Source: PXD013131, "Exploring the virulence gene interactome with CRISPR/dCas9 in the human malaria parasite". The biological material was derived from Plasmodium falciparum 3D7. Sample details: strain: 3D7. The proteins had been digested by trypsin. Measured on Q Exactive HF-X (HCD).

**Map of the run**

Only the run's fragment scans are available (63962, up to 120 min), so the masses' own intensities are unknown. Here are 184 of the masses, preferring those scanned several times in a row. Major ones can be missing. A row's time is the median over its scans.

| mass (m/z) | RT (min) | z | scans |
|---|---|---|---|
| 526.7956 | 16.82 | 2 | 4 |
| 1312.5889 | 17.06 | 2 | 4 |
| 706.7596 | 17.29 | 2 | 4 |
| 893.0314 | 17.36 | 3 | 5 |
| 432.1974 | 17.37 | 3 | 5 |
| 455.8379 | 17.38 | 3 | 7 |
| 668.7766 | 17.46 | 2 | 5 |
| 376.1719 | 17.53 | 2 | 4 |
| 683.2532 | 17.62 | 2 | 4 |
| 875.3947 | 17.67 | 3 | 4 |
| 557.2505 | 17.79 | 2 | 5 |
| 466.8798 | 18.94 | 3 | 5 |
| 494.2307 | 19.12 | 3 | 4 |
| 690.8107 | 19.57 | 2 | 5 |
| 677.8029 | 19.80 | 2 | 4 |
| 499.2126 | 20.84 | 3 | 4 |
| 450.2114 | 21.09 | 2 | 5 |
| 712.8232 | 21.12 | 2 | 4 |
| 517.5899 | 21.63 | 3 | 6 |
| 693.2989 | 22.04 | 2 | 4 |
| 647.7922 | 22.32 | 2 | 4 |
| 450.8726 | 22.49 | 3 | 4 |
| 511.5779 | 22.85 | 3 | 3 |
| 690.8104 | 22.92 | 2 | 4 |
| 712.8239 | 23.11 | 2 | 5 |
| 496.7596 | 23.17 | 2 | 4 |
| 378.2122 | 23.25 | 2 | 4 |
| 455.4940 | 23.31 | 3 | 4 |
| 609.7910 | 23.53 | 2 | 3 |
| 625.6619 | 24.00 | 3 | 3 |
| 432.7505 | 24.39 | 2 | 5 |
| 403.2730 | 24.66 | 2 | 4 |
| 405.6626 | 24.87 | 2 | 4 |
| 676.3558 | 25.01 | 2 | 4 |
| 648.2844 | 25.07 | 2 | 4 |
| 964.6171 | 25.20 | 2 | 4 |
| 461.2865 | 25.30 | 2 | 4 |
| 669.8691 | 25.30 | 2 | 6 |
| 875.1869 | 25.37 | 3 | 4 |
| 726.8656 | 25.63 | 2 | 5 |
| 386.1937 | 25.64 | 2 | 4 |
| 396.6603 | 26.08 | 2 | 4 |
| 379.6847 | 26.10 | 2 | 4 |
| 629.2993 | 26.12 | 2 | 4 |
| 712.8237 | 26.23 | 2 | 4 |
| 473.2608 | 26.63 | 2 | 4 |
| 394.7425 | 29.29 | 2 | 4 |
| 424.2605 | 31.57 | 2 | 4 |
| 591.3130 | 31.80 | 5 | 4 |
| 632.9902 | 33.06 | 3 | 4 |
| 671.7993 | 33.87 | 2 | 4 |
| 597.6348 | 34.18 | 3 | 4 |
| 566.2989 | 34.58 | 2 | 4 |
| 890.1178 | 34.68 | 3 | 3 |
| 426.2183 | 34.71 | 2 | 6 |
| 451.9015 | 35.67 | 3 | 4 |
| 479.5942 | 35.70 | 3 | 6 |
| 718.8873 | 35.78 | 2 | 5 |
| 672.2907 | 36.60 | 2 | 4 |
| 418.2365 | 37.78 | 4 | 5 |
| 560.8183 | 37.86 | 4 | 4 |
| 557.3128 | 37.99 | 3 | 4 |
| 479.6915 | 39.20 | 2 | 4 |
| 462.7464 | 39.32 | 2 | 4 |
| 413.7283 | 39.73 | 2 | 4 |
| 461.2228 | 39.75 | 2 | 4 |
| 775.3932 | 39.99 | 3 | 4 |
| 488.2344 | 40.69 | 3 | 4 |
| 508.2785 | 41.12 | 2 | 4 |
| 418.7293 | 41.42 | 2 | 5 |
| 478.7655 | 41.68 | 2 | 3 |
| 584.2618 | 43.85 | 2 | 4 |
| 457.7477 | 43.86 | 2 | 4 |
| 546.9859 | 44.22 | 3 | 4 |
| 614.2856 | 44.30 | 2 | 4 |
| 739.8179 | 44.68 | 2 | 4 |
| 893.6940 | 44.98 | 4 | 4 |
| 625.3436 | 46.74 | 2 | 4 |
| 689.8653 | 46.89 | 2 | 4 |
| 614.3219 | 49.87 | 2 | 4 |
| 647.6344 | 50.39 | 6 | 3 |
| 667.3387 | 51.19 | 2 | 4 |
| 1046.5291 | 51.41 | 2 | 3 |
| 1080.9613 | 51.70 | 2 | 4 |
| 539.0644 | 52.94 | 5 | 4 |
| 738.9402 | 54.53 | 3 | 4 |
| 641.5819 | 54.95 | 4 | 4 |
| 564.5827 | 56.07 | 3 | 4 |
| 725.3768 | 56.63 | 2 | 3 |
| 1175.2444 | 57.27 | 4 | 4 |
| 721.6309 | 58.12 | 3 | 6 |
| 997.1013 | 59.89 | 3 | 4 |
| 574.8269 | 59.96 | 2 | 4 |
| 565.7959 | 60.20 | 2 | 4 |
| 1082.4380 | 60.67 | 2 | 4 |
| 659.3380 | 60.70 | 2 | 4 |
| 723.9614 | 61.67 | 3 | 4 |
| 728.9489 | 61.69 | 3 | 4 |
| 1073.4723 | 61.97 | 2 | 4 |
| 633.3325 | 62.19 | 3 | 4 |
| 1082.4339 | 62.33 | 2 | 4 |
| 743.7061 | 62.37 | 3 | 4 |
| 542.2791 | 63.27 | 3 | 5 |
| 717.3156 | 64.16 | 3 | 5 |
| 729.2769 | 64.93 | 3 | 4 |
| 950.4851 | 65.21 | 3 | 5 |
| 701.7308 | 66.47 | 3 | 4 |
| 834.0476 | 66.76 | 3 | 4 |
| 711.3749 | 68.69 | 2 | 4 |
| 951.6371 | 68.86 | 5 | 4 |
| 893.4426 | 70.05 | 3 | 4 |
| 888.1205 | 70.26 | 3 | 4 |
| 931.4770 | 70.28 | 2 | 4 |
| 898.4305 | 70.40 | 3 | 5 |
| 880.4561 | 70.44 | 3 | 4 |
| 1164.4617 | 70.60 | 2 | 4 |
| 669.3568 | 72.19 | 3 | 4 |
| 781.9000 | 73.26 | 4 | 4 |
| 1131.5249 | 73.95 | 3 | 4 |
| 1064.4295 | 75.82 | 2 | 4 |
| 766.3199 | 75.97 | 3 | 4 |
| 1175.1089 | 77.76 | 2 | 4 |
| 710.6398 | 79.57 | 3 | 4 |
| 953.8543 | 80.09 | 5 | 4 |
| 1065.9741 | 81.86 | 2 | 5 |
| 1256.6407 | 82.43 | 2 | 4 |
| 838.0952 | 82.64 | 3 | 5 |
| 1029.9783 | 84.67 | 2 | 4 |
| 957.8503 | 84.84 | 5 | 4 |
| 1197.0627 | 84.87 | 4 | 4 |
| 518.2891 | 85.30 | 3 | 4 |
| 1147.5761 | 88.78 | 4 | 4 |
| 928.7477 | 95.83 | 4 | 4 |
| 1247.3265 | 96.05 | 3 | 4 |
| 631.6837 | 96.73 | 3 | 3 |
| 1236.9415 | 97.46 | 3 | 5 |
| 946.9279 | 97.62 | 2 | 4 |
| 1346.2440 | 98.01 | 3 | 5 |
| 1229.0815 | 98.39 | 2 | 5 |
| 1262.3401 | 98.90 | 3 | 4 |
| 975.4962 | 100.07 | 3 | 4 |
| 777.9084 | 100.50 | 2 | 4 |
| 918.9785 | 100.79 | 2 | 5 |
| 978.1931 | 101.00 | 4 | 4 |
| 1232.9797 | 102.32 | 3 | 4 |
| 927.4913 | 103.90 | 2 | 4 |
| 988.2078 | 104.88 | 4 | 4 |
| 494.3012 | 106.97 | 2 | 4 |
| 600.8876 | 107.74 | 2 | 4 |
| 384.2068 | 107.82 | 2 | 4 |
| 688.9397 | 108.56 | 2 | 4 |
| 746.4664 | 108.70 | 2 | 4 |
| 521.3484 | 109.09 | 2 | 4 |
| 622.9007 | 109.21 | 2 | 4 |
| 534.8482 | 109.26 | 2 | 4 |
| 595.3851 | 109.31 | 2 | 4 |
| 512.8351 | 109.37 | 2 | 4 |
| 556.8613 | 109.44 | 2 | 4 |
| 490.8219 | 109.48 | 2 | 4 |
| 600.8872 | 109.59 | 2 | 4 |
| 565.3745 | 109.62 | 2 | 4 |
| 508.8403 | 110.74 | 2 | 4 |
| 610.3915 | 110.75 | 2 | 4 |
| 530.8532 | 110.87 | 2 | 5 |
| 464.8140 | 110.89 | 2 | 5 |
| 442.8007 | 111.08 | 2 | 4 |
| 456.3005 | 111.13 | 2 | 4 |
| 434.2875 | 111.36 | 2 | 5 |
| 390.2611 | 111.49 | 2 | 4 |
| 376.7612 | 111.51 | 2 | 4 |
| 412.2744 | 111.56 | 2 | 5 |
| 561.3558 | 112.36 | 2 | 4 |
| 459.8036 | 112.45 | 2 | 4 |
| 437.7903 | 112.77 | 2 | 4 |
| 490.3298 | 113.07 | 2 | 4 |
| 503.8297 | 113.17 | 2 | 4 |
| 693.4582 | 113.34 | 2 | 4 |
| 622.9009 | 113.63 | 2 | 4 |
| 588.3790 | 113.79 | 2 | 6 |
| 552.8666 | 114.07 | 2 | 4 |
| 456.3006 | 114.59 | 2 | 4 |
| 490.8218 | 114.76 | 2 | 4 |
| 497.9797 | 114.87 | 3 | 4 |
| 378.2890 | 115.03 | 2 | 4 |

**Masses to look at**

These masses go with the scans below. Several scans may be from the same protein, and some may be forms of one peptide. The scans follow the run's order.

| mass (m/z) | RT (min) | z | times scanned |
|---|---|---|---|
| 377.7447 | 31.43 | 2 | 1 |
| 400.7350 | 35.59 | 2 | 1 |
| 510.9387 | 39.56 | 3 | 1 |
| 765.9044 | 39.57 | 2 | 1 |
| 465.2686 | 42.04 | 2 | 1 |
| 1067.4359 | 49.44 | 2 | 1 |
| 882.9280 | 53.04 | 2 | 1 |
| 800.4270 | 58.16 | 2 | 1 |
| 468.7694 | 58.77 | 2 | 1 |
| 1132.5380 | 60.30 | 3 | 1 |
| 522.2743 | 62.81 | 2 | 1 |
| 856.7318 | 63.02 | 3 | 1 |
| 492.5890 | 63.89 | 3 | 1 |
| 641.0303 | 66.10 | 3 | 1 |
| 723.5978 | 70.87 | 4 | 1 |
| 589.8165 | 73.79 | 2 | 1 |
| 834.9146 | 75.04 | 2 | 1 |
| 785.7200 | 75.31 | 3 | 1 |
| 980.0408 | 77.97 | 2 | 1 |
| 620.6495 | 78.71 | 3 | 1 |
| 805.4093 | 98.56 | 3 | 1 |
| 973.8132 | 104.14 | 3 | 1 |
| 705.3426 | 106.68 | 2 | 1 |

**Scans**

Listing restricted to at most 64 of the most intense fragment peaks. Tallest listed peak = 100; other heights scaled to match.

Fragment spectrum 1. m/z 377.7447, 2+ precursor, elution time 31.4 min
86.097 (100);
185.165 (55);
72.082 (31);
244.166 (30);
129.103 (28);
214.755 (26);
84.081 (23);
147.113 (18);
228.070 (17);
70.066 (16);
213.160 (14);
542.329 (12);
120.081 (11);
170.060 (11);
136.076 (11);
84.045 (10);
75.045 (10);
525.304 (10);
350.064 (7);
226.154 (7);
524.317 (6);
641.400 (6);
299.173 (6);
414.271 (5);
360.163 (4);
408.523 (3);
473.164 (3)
Fragment matches: y1+ +K at 147.113 | y2+ +P at 244.166 | y4+ +GL at 414.271 | y5+ +Q at 542.329 | y6+ +V at 641.400 | b2+ +LV at 213.160 | y1-H2O+ at 129.103 | y2-H2O+ at 226.154 | y5-NH3+ at 525.304 | a2+ at 185.165 | QGL internal at 299.173 | immonium P at 70.066 | immonium V at 72.082 | immonium Q-NH3 at 84.045 | immonium K-NH3 at 84.081 | immonium L/I at 86.097
Sequence: LVQGLPK - high, 99%

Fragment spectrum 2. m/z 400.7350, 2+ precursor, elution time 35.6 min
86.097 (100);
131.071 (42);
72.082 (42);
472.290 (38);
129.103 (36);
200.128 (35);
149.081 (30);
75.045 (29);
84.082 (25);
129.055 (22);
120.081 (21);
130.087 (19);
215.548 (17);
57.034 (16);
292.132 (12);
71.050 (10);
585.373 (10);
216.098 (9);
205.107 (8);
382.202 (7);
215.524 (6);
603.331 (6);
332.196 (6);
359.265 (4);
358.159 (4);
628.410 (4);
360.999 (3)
Fragment matches: -
Sequence: none found

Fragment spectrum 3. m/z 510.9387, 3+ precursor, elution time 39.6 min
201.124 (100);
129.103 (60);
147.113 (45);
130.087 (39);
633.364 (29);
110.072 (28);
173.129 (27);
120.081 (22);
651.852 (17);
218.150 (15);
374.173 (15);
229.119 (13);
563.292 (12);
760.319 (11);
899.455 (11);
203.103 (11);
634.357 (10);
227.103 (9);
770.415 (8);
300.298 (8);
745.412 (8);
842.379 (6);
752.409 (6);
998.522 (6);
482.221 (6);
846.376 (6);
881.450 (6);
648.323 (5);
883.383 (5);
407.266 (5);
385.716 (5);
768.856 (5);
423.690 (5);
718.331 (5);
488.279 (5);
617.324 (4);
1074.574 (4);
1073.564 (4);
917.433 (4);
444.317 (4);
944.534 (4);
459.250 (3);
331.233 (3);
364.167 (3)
Fragment matches: y1+ +K at 147.113 | y2+ +A at 218.150 | y3+ +L at 331.233 | y4+ +L at 444.317 | y8+ at 944.534 | y9+ +E at 1073.564 | y11++ +TQ at 651.852 | b2+ +DL at 229.119 | y1-H2O+ at 129.103 | y1-NH3+ at 130.087 | b11-H2O++ at 648.323 | a2+ at 201.124 | y9+ iso1 at 1074.574
Sequence: DLTQENKEELLAK - high, 99%

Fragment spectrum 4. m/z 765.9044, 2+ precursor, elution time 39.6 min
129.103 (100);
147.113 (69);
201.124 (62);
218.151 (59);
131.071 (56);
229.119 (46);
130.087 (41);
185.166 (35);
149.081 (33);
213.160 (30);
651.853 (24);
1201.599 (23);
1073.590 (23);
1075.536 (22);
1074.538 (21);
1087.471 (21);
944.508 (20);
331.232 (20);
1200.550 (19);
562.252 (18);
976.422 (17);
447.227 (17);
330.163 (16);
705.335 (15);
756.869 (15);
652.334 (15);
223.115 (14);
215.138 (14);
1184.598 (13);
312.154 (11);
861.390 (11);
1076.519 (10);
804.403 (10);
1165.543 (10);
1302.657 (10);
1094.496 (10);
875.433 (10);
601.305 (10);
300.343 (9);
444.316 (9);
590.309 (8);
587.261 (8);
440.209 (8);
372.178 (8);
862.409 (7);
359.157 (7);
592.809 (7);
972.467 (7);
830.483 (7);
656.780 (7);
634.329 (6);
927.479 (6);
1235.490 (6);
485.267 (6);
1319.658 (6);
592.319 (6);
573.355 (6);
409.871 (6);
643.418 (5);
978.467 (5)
The same neutral mass as scan 3, in a different charge state and at about the same time. Recurring here: that scan's b2+, y1+, y2+, y3+, y4+ and y11++.
Fragment matches: y1+ +K at 147.113 | y2+ +A at 218.151 | y3+ +L at 331.232 | y4+ +L at 444.316 | y5+ +E at 573.355 | y7+ +KE at 830.483 | y9+ +EN at 1073.590 | y11+ +TQ at 1302.657 | y11++ at 651.853 | b2+ +DL at 229.119 | b3+ +T at 330.163 | b5+ +QE at 587.261 | b9+ at 1087.471 | b10+ +L at 1200.550 | y1-H2O+ at 129.103 | y1-NH3+ at 130.087 | y10-NH3+ at 1184.598 | y10-H2O++ at 592.319 | y10-NH3++ at 592.809 | b3-H2O+ at 312.154 | b4-H2O+ at 440.209 | a2+ at 201.124 | LT internal at 215.138
Sequence: DLTQENKEELLAK - high, 99%

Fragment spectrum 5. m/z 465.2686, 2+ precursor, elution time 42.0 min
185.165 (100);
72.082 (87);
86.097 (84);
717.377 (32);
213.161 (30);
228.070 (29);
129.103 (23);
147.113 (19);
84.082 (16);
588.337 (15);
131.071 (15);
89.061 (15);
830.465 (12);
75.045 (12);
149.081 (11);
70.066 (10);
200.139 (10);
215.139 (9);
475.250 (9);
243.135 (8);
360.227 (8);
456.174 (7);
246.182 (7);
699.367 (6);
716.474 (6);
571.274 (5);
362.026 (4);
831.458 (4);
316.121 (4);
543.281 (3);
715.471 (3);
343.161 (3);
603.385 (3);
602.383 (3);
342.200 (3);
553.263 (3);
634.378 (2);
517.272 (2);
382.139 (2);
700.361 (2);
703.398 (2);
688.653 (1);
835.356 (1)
Fragment matches: y1+ +K at 147.113 | y5+ at 588.337 | y6+ +E at 717.377 | y7+ +L at 830.465 | b2+ +VL at 213.161 | b3+ +E at 342.200 | y1-H2O+ at 129.103 | y6-H2O+ at 699.367 | a2+ at 185.165 | LE-CO internal at 215.139 | LE internal at 243.135 | immonium V at 72.082 | immonium K-NH3 at 84.082 | immonium L/I at 86.097
Sequence: VLEQLAEK - low, 60%

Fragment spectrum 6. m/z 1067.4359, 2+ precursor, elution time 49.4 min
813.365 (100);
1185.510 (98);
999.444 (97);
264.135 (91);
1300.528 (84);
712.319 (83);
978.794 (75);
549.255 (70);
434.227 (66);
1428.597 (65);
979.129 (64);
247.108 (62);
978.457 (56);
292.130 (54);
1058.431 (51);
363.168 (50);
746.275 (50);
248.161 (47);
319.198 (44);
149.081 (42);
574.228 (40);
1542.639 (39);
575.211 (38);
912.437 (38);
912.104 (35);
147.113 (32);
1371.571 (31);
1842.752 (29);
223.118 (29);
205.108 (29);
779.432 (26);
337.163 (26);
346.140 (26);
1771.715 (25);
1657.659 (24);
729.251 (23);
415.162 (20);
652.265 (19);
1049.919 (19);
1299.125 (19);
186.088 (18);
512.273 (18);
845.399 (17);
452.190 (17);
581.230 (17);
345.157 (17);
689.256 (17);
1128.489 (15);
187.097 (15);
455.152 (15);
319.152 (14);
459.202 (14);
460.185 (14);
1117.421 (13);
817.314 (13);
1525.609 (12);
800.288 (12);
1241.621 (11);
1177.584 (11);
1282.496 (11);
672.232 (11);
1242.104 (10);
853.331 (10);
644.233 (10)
Fragment matches: y1+ +K at 147.113 | y2+ +T at 248.161 | y3+ +A at 319.198 | y4+ +D at 434.227 | y5+ +D at 549.255 | y6+ +Y at 712.319 | y7+ +T at 813.365 | y8+ +W at 999.444 | y9+ +E at 1128.489 | y10+ +G at 1185.510 | y11+ +D at 1300.528 | y12+ +A at 1371.571 | y13+ +G at 1428.597 | y14+ +N at 1542.639 | y15+ +D at 1657.659 | y16+ +N at 1771.715 | y17+ +A at 1842.752 | b2+ +QY at 292.130 | b3+ +A at 363.168 | y14-NH3+ at 1525.609 | b3-H2O+ at 345.157 | b3-NH3+ at 346.140 | b4-H2O+ at 459.202 | b4-NH3+ at 460.185 | b5-H2O+ at 574.228 | b5-NH3+ at 575.211 | b6-NH3+ at 689.256 | b7-NH3+ at 746.275 | b8-NH3+ at 817.314 | b11-H2O+ at 1117.421 | a2+ at 264.135 | precursor-H2O++ at 1058.431 | AN internal at 186.088 | ANDN internal at 415.162
Sequence: QYANDNGADGEWTYDDATK - medium, 75%

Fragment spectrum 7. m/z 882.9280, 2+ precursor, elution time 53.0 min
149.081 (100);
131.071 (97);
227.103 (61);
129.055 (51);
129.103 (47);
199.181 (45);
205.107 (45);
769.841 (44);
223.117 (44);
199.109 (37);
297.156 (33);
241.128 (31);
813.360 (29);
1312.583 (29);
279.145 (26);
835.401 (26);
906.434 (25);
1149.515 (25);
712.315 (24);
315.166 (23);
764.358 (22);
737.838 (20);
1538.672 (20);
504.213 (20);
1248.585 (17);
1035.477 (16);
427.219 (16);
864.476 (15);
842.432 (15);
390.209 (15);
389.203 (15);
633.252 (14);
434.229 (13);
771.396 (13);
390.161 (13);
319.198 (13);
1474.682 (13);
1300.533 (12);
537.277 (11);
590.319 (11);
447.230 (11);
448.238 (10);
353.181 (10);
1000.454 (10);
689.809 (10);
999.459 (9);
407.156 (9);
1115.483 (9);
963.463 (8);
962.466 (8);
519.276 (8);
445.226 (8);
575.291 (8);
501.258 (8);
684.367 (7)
Fragment matches: y6+ at 764.358 | y7+ +A at 835.401 | y8+ +A at 906.434 | y9+ +E at 1035.477 | y10+ +N at 1149.515 | y11+ +Y at 1312.583 | y13+ +PE at 1538.672 | y13++ at 769.841 | y1-H2O+ at 129.103 | y7-CH4SO+ at 771.396 | y8-CH4SO+ at 842.432 | y11-CH4SO+ at 1248.585 | y12-H2O++ at 712.315 | y13-CH4SO+ at 1474.682 | y13-CH4SO++ at 737.838 | a2+ at 199.181 | EYN internal at 407.156 | M(+15.99)LNE internal at 504.213 | PEYNE internal at 633.252
Sequence: LIPEYNEAANM(+15.99)LNEK - high, 99%

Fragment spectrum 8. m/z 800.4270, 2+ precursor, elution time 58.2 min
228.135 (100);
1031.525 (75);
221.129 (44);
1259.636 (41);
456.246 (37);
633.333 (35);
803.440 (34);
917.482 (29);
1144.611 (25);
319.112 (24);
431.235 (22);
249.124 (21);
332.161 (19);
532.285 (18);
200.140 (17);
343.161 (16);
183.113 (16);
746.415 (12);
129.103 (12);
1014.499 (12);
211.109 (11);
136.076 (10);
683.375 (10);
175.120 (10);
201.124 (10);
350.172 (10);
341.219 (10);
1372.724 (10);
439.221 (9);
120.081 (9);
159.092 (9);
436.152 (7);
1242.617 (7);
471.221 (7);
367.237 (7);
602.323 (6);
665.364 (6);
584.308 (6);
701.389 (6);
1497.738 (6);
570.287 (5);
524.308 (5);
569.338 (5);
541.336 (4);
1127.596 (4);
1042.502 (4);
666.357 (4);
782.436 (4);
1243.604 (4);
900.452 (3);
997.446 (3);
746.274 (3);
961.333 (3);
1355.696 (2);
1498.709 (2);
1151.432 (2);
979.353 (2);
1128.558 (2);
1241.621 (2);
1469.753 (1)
Fragment matches: y1+ +R at 175.120 | y4+ +GQA at 431.235 | y5+ +T at 532.285 | y6+ +T at 633.333 | y7+ +L at 746.415 | y8+ +G at 803.440 | y9+ +N at 917.482 | y10+ +N at 1031.525 | y11+ +I at 1144.611 | y12+ +D at 1259.636 | y13+ +I at 1372.724 | b2+ +LN at 228.135 | b3+ +I at 341.219 | b4+ +D at 456.246 | b6+ +IN at 683.375 | y9-NH3+ at 900.452 | y10-NH3+ at 1014.499 | y12-H2O+ at 1241.621 | y12-NH3+ at 1242.617 | y13-NH3+ at 1355.696 | b2-NH3+ at 211.109 | b4-NH3+ at 439.221 | b6-H2O+ at 665.364 | a2+ at 200.140 | NID internal at 343.161
Sequence: LNIDINNGLTTGQAR - high, 99%

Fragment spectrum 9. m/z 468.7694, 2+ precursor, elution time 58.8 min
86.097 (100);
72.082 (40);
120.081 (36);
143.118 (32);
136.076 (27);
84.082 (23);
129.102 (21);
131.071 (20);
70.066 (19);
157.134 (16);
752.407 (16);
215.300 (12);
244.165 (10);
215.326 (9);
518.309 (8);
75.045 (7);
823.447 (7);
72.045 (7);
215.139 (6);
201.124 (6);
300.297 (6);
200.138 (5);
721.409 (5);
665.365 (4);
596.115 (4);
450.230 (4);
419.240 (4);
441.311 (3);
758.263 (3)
Fragment matches: y3+ +FPR at 419.240 | y4+ +V at 518.309 | y6+ +SF at 752.407 | y7+ +A at 823.447 | b6+ at 665.365 | a2+ at 157.134 | a3+ at 244.165 | immonium P at 70.066 | immonium V at 72.082 | immonium L/I at 86.097 | immonium F at 120.081
Sequence: IASFVFPR - high, 99%

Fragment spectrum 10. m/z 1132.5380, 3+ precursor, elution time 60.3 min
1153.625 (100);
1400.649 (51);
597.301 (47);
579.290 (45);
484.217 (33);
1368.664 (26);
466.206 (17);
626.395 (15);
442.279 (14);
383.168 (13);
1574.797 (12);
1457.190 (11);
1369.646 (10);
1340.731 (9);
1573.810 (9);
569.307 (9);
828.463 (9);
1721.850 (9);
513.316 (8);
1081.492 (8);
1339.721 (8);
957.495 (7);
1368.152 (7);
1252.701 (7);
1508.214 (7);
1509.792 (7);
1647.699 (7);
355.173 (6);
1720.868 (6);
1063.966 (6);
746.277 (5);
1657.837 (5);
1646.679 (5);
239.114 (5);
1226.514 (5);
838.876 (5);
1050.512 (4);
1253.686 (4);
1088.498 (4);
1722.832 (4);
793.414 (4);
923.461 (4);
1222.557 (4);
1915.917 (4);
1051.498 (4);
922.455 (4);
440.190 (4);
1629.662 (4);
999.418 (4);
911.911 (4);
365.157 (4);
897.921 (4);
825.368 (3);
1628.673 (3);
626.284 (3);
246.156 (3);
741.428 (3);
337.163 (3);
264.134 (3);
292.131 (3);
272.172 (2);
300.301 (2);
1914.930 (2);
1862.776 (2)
Fragment matches: y2+ +AR at 246.156 | y4+ +PV at 442.279 | y5+ +A at 513.316 | y6+ +I at 626.395 | y7+ +D at 741.428 | y8+ +S at 828.463 | y9+ +E at 957.495 | y11+ +PV at 1153.625 | y12+ +V at 1252.701 | y13+ +S at 1339.721 | y15+ +SM(+15.99) at 1573.810 | y16+ +F at 1720.868 | y18+ +GH at 1914.930 | b4+ at 383.168 | b5+ +T at 484.217 | b6+ +L at 597.301 | b8+ +PV at 793.414 | b9+ +E at 922.455 | b10+ +Q at 1050.512 | b12+ +GD at 1222.557 | b17++ at 911.911 | y15-CH4SO+ at 1509.792 | b4-H2O+ at 365.157 | b5-H2O+ at 466.206 | b6-H2O+ at 579.290 | b20-NH3++ at 1063.966 | a4+ at 355.173 | a6+ at 569.307 | TH internal at 239.114 | PVEQGD internal at 626.284 | b9+ iso1 at 923.461 | y13+ iso1 at 1340.731 | y18+ iso1 at 1915.917
Sequence: SGTHTLPVEQGDMQGHFSM(+15.99)SVPVESDIAPVAR - high, 99%

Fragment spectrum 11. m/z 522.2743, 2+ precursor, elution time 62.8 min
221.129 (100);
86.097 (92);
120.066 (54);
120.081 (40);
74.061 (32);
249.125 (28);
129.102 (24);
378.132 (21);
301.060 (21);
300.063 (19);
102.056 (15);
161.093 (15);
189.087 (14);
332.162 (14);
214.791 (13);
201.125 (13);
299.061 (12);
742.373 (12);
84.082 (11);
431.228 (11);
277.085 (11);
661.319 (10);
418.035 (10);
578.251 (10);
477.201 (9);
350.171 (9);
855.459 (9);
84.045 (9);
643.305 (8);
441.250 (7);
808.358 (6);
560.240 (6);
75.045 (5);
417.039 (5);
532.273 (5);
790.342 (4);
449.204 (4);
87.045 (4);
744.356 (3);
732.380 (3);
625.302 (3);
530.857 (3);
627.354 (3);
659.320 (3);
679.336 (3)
Fragment matches: y3+ +FFK at 441.250 | y5+ +SV at 627.354 | y6+ +D at 742.373 | y7+ +I at 855.459 | b2+ +TS at 189.087 | y1-H2O+ at 129.102 | a1+ at 74.061 | a2+ at 161.093 | DSVF internal at 449.204 | immonium K-NH3 at 84.082 | immonium L/I at 86.097 | immonium F at 120.081
Sequence: TSIDSVFFK - high, 99%

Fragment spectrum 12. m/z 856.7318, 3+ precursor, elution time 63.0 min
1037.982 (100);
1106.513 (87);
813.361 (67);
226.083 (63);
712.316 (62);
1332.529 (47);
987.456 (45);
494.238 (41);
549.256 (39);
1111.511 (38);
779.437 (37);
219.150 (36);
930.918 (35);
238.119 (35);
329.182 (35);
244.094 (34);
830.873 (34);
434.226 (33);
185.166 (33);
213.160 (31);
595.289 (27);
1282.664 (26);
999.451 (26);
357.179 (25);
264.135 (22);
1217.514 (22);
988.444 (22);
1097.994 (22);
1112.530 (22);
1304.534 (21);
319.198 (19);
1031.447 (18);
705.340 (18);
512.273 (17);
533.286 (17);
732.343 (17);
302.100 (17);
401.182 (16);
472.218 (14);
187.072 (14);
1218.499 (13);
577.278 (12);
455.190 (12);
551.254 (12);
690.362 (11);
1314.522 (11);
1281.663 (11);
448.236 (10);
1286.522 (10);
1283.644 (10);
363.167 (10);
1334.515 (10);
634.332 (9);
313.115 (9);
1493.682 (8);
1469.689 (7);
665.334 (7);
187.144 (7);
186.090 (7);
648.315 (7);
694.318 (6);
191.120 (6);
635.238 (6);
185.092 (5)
Fragment matches: y4+ at 533.286 | y5+ +T at 634.332 | y9+ at 1111.511 | y13++ at 830.873 | y15++ +AE at 930.918 | y16++ +L at 987.456 | y17++ +T at 1037.982 | y18++ +H at 1106.513 | b2+ +(+42.01)-SN at 244.094 | b3+ +I at 357.179 | b4+ +H at 494.238 | b5+ +T at 595.289 | y18-NH3++ at 1097.994 | b2-H2O+ at 226.083 | b5-H2O+ at 577.278 | b6-H2O+ at 690.362 | a3+ at 329.182
Sequence: (+42.01)-SNIHTLAEYRDDYAENTPFNR - fairly high, 90%

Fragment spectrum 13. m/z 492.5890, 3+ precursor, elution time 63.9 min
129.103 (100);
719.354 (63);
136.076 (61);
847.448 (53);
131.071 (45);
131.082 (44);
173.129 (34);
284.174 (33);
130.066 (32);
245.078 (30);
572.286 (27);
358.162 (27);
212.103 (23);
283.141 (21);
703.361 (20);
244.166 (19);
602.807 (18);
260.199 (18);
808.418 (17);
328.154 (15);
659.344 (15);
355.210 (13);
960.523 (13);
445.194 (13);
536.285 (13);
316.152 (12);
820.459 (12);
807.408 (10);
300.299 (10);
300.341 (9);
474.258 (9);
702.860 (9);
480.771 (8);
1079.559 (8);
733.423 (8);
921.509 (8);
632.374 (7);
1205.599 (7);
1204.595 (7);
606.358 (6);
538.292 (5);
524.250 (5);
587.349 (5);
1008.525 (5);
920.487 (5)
Fragment matches: y4+ at 572.286 | y5+ +F at 719.354 | y6+ +K at 847.448 | y7+ +I at 960.523 | y7++ at 480.771 | y9+ +DE at 1204.595 | y9++ at 602.807 | y10++ +L at 659.344 | y11++ +S at 702.860 | y8-H2O++ at 536.285 | a2+ at 131.082 | a3+ at 244.166 | SLD internal at 316.152 | LDE internal at 358.162 | SLDE internal at 445.194 | immonium Y at 136.076 | y9+ iso1 at 1205.599
Sequence: ASLDEIKFSYFR - high, 99%

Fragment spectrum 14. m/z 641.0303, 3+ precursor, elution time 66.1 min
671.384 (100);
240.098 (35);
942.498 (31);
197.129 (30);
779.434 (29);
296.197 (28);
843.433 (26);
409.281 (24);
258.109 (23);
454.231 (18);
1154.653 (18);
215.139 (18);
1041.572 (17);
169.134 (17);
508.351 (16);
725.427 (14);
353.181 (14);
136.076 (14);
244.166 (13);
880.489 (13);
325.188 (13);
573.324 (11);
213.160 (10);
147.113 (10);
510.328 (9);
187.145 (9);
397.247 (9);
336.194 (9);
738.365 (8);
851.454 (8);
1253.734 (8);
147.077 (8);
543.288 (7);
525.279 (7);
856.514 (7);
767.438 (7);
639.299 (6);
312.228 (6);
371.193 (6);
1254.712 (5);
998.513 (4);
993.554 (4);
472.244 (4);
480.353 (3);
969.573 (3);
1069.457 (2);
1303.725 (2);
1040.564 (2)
Fragment matches: y1+ +K at 147.113 | y6+ at 671.384 | y6++ at 336.194 | y8+ +GD at 843.433 | y9+ +V at 942.498 | y10+ +V at 1041.572 | y11+ +L at 1154.653 | y12+ +V at 1253.734 | y14++ +PV at 725.427 | b2+ +EQ at 258.109 | b3+ +I at 371.193 | b4+ +T at 472.244 | b7+ +PVV at 767.438 | b2-H2O+ at 240.098 | b3-H2O+ at 353.181 | b4-H2O+ at 454.231 | PV-CO internal at 169.134 | IT-CO internal at 187.145 | PV internal at 197.129 | VL internal at 213.160 | IT internal at 215.139 | PVV internal at 296.197 | VVL internal at 312.228 | TPVV internal at 397.247 | PVVL internal at 409.281 | PVVLV internal at 508.351 | PGRVD internal at 525.279
Sequence: EQITPVVLVVGDPGRVDK - high, 99%

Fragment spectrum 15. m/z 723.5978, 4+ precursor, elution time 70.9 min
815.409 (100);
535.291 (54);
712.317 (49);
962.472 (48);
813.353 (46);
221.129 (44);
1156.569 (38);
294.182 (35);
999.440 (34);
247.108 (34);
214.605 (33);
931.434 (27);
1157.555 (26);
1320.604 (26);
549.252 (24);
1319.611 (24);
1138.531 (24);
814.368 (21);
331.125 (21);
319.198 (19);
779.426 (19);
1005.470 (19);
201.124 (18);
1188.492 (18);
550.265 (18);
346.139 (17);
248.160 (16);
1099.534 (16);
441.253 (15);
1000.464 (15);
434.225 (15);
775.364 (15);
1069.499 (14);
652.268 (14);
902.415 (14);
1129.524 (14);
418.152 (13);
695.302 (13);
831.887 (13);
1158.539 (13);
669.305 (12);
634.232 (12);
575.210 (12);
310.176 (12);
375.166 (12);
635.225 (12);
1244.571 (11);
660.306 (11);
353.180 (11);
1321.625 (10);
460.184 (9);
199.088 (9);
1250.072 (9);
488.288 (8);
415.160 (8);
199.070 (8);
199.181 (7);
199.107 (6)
Fragment matches: y2+ +FK at 294.182 | y3+ +F at 441.253 | y3++ at 221.129 | y6+ +PYN at 815.409 | y7+ +F at 962.472 | y8+ +H at 1099.534 | y8++ at 550.265 | y9+ +G at 1156.569 | y10+ +Y at 1319.611 | y10++ at 660.306 | y13++ +NTQ at 831.887 | y16++ +SFI at 1005.470 | y17++ +Q at 1069.499 | y18-NH3++ at 1129.524 | b10-H2O++ at 549.252 | TND internal at 331.125 | PYN internal at 375.166 | PYNFF internal at 669.305 | y10+ iso1 at 1320.604
Sequence: VSTNDVHQSFINTQYGHFPYNFFK at M+1 - fairly high, 90%

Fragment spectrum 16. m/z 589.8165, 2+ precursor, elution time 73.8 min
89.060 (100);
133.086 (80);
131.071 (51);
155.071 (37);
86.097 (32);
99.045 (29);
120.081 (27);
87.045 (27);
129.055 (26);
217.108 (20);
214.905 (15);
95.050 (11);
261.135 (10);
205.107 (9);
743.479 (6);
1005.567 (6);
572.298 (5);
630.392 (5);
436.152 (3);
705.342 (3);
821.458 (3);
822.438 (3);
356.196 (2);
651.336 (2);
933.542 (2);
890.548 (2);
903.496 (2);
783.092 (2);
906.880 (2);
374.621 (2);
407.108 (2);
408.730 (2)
Fragment matches: y5+ at 630.392 | y6+ +L at 743.479 | y7+ +F at 890.548 | y8+ +D at 1005.567 | b3+ +(+42.01)-MDF at 436.152 | immonium L/I at 86.097 | immonium F at 120.081
Sequence: (+42.01)-MDFLNQIKK - high, 99%

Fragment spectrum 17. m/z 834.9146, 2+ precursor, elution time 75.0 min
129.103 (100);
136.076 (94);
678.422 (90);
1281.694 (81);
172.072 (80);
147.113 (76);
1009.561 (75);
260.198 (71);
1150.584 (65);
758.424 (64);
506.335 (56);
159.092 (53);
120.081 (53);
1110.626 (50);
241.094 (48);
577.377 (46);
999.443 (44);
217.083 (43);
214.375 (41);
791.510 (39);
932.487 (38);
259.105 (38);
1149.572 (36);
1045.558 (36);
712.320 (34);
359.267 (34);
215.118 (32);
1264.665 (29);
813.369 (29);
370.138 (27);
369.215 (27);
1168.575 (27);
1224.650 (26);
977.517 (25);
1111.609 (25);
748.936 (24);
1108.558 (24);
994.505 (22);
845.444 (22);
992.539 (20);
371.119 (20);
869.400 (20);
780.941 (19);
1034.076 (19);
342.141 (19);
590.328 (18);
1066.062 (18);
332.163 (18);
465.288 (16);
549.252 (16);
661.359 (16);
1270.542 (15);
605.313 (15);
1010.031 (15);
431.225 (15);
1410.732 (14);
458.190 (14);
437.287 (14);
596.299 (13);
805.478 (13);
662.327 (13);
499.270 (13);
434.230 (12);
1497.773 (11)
Fragment matches: y1+ +K at 147.113 | y2+ +L at 260.198 | y3+ +V at 359.267 | y4+ +F at 506.335 | y5+ +A at 577.377 | y6+ +T at 678.422 | y7+ +L at 791.510 | y9+ +TW(+31.99) at 1110.626 | y11+ +GN at 1281.694 | y12+ +E at 1410.732 | y13+ +S at 1497.773 | b2+ +GN at 172.072 | b3+ +S at 259.105 | y1-H2O+ at 129.103 | y8-NH3+ at 992.539 | y11-NH3+ at 1264.665 | b3-H2O+ at 241.094 | b4-H2O+ at 370.138 | b4-NH3+ at 371.119 | SE internal at 217.083 | W(+31.99)L internal at 332.163 | immonium F at 120.081 | immonium W at 159.092
Sequence: GNSEGNTW(+31.99)LTAFVLK - fairly high, 90%

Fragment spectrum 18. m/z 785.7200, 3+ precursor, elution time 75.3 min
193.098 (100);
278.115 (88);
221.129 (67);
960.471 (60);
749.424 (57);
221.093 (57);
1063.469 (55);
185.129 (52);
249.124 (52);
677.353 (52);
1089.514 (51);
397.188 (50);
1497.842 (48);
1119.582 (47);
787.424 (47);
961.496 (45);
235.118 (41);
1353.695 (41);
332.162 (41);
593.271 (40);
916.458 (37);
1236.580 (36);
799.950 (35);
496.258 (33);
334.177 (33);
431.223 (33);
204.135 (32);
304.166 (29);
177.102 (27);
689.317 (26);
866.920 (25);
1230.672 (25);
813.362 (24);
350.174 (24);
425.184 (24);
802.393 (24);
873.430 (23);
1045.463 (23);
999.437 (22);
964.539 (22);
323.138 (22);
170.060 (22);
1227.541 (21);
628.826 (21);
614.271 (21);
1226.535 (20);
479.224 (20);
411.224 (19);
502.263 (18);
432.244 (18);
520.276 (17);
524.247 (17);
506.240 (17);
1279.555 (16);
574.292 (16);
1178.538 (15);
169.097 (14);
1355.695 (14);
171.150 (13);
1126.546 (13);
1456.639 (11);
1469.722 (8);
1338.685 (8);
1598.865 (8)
Fragment matches: y4+ at 506.240 | y5+ +S at 593.271 | y11+ at 1119.582 | y12++ +H at 628.826 | y13+ +P at 1353.695 | y13++ at 677.353 | y16++ +YTD at 866.920 | y17++ +V at 916.458 | b2+ +GY at 221.093 | b3+ +G at 278.115 | b4+ +F at 425.184 | b5+ +V at 524.247 | b11+ at 1236.580 | a2+ at 193.098 | a4+ at 397.188 | a5+ at 496.258 | GFV internal at 304.166
Sequence: GYGFVVYTDPHSAALAISNMNK - high, 99%

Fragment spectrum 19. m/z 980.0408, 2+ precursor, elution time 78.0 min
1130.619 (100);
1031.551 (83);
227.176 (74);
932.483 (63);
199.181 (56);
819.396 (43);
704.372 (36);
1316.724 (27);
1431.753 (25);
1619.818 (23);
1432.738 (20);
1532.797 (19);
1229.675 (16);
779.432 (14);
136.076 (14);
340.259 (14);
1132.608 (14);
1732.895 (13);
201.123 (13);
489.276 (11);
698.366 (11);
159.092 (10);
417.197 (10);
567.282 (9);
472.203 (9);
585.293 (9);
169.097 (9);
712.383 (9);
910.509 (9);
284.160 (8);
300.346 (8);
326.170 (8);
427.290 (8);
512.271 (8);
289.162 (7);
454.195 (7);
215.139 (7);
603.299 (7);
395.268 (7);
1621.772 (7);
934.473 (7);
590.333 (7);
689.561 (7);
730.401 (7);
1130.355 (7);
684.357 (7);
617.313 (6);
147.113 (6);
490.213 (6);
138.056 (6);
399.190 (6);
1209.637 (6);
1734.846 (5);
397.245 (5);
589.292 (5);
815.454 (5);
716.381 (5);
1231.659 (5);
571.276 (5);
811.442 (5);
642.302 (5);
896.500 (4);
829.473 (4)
Fragment matches: y2+ +NR at 289.162 | y4+ +SL at 489.276 | y5+ +T at 590.333 | y6+ +N at 704.372 | y7+ +D at 819.396 | y8+ +I at 932.483 | y9+ +V at 1031.551 | y10+ +V at 1130.619 | y11+ +V at 1229.675 | y12+ +S at 1316.724 | y13+ +D at 1431.753 | y13++ at 716.381 | y14+ +T at 1532.797 | y15+ +S at 1619.818 | y16+ +L at 1732.895 | b2+ +LI at 227.176 | b3+ +L at 340.259 | b4+ +S at 427.290 | b7+ +TDS at 730.401 | b8+ +V at 829.473 | b7-H2O+ at 712.383 | a2+ at 199.181 | LS internal at 201.123 | LSTD internal at 417.197
Sequence: LILSTDSVVVIDNTSLNR - high, 99%

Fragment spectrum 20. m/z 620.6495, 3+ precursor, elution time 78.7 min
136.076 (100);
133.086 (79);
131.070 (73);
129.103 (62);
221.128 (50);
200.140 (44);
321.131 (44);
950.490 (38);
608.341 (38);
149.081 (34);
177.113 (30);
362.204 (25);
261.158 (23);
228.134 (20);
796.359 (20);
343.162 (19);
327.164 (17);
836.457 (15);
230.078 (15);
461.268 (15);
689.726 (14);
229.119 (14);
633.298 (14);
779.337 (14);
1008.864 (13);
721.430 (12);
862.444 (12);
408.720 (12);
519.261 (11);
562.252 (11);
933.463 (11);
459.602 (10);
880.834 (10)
Fragment matches: y2+ +NK at 261.158 | y3+ +T at 362.204 | y4+ +V at 461.268 | y5+ +F at 608.341 | y6+ +L at 721.430 | y7+ +D at 836.457 | y8+ +N at 950.490 | b2+ +NI at 228.134 | b4+ +QY at 519.261 | b5+ +N at 633.298 | b6+ +Y at 796.359 | y1-H2O+ at 129.103 | y8-NH3+ at 933.463 | b6-NH3+ at 779.337 | a2+ at 200.140 | DL internal at 229.119 | ND internal at 230.078 | IND internal at 343.162 | immonium Y at 136.076
Sequence: NIQYNYINDLFVTNK at M+1 - high, 99%

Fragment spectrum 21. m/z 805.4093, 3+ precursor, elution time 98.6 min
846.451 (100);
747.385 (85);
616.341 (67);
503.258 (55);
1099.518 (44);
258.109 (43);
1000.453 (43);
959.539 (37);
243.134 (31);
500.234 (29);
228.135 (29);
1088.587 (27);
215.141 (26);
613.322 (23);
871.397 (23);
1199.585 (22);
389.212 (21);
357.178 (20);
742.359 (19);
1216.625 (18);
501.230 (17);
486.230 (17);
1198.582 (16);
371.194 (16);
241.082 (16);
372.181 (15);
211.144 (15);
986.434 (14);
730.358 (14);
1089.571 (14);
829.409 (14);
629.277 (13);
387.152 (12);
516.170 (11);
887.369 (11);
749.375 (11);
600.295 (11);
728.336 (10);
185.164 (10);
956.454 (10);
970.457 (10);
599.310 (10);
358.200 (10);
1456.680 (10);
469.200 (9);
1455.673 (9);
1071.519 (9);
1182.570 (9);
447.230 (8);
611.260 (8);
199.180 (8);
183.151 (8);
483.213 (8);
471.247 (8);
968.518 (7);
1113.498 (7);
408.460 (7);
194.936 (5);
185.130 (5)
Fragment matches: y3+ +NQK at 389.212 | y4+ +N at 503.258 | y5+ +I at 616.341 | y6+ +M at 747.385 | y7+ +V at 846.451 | y8+ +I at 959.539 | y9+ +E at 1088.587 | y10+ +Q at 1216.625 | b2+ +IE at 243.134 | b3+ +E at 372.181 | b4+ +Q at 500.234 | b5+ +I at 613.322 | b6+ +E at 742.359 | b7+ +E at 871.397 | b8+ +E at 1000.453 | b9+ +V at 1099.518 | b10+ +V at 1198.582 | b12+ +QE at 1455.673 | y4-NH3+ at 486.230 | y5-NH3+ at 599.310 | y6-NH3+ at 730.358 | y7-NH3+ at 829.409 | y10-NH3+ at 1199.585 | b4-NH3+ at 483.213 | a2+ at 215.141 | a9+ at 1071.519 | VQ internal at 228.135 | EQ internal at 258.109 | VQE internal at 357.178 | EQI internal at 371.194 | EEQ internal at 387.152 | b12+ iso1 at 1456.680
Sequence: IEEQIEEEVVQEIVMINNQK - high, 99%

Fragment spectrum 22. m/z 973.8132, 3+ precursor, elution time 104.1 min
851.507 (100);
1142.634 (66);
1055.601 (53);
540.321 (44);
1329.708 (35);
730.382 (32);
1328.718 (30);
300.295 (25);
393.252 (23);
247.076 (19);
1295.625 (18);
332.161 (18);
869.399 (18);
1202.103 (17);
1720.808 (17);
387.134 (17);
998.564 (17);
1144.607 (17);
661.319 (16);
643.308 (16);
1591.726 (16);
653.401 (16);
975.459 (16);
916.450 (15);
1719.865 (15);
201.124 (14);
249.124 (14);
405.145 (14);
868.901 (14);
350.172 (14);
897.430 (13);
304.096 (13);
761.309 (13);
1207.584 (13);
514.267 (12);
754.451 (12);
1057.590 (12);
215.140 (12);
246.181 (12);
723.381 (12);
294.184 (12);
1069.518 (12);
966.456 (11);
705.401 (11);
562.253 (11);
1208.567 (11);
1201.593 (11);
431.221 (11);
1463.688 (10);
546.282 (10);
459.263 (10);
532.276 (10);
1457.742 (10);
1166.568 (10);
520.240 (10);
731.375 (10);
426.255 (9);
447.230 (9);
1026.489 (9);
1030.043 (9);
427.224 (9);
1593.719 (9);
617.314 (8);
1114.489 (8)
Fragment matches: y2+ +VK at 246.181 | y3+ +F at 393.252 | y4+ +F at 540.321 | y5+ +I at 653.401 | y6+ +T at 754.451 | y7+ +P at 851.507 | y7++ at 426.255 | y8+ +F at 998.564 | y9+ +G at 1055.601 | y10+ +S at 1142.634 | y11+ +W at 1328.718 | y12+ +E at 1457.742 | y14+ +DF at 1719.865 | y19++ at 1144.607 | y20++ +N at 1201.593 | b2+ +MD at 247.076 | b3+ +G at 304.096 | b4+ +T at 405.145 | b7+ +LNE at 761.309 | b14+ at 1591.726 | b4-H2O+ at 387.134 | TL internal at 215.140 | FPTI internal at 459.263 | KDFE internal at 520.240 | PTIFFV internal at 705.401 | PIKDFE internal at 730.382 | y20++ iso1 at 1202.103
Sequence: MDGTLNETPIKDFEWSGFPTIFFVK - high, 99%

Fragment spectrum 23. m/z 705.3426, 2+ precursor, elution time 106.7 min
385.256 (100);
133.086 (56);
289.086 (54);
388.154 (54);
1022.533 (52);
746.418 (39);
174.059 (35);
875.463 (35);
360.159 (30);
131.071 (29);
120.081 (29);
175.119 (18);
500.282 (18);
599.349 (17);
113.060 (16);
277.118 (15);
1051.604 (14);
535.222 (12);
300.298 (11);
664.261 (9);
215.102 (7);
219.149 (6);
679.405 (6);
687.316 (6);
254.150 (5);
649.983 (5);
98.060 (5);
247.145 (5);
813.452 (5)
Fragment matches: y1+ +R at 175.119 | y3+ +PL at 385.256 | y4+ +D at 500.282 | y5+ +V at 599.349 | y6+ +F at 746.418 | y7+ +E at 875.463 | y8+ +F at 1022.533 | b1+ +(+42.01)-M at 174.059 | b2+ +D at 289.086 | b3+ +V at 388.154 | b4+ +F at 535.222 | b5+ +E at 664.261 | a3+ at 360.159 | DV internal at 215.102 | VF-CO internal at 219.149 | VF internal at 247.145 | FE internal at 277.118 | immonium F at 120.081
Sequence: (+42.01)-MDVFEFVDPLR - high, 99%

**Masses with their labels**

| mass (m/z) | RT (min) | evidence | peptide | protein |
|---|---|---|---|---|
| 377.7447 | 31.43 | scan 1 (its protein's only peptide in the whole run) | LVQGLPK | Sperm-specific protein Don juan (Q8ILW2) (rests on one peptide) |
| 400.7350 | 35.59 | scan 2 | unassigned | - |
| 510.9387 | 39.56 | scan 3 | DLTQENKEELLAK | Succinate--CoA ligase [ADP-forming] subunit beta, mitochondrial (Q8ILE9) |
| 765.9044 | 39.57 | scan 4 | DLTQENKEELLAK | Succinate--CoA ligase [ADP-forming] subunit beta, mitochondrial (Q8ILE9) |
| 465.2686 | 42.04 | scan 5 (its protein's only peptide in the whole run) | VLEQLAEK (uncertain) | rif, if the peptide is right (rests on one peptide) |
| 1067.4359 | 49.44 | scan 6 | QYANDNGADGEWTYDDATK (uncertain) | - |
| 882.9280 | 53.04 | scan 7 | LIPEYNEAANM(+15.99)LNEK | Protein disulfide-isomerase (C0H4Y6) |
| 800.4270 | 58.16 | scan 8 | LNIDINNGLTTGQAR | Succinate--CoA ligase [ADP-forming] subunit beta, mitochondrial (Q8ILE9) |
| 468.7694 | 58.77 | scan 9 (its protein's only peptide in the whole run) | IASFVFPR | Uncharacterized protein (Q8IKD5) (rests on one peptide) |
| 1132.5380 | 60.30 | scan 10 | SGTHTLPVEQGDMQGHFSM(+15.99)SVPVESDIAPVAR | A2M of Bos taurus, a contaminant |
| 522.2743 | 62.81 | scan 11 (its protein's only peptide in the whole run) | TSIDSVFFK | Sox C-terminal domain-containing protein (Q8IHY4) (rests on one peptide) |
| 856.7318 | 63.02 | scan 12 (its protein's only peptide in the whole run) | (+42.01)-SNIHTLAEYRDDYAENTPFNR | Rhomboid-like protease (Q8IIM2) (rests on one peptide) |
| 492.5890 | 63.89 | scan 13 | ASLDEIKFSYFR | DnaJ protein, putative (Q8IHT4) |
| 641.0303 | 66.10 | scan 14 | EQITPVVLVVGDPGRVDK | PNP |
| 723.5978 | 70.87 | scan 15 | VSTNDVHQSFINTQYGHFPYNFFK at M+1 | RNA-binding protein, putative (C0H5J5) |
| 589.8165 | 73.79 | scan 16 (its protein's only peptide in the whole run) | (+42.01)-MDFLNQIKK | Bax inhibitor 1, putative (Q8IKN3) (rests on one peptide) |
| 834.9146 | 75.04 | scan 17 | GNSEGNTW(+31.99)LTAFVLK | A2M of Bos taurus, a contaminant |
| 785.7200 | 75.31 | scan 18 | GYGFVVYTDPHSAALAISNMNK | RNA-binding protein, putative (C0H5J5) |
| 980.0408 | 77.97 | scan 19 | LILSTDSVVVIDNTSLNR | Tubulin gamma chain (Q8IAN7) |
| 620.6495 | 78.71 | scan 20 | NIQYNYINDLFVTNK at M+1 | Uncharacterized protein (Q8IKN7) |
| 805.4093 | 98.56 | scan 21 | IEEQIEEEVVQEIVMINNQK | DnaJ protein, putative (Q8IHT4) |
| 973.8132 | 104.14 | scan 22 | MDGTLNETPIKDFEWSGFPTIFFVK | Protein disulfide-isomerase (C0H4Y6) |
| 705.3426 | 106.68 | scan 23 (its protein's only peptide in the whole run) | (+42.01)-MDVFEFVDPLR | DNA helicase, putative (C0H4V8) (rests on one peptide) |

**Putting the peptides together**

- Scans 3, 4 and 8: 2 peptides of Succinate--CoA ligase [ADP-forming] subunit beta, mitochondrial (PF3D7_1431600, Q8ILE9). These scans cover residues 208-222 and 295-307 of its 462 residues.
- Scans 7 and 22: 2 peptides of Protein disulfide-isomerase (PF3D7_0827900, C0H4Y6). These scans cover residues 66-80 and 412-436 of its 483 residues.
- Scans 10 and 17: 2 peptides of Alpha-2-macroglobulin (A2M, Q7SIH1, Bos taurus), a common contaminant. These scans cover residues 508-539 and 1070-1084 of its 1510 residues.
- Scans 13 and 21: 2 peptides of DnaJ protein, putative (PF3D7_1143200, Q8IHT4). These scans cover residues 47-58 and 180-199 of its 321 residues.
- Scans 15 and 18: 2 peptides of RNA-binding protein, putative (PF3D7_1360900.1, C0H5J5). These scans cover residues 157-178 and 344-367 of its 389 residues.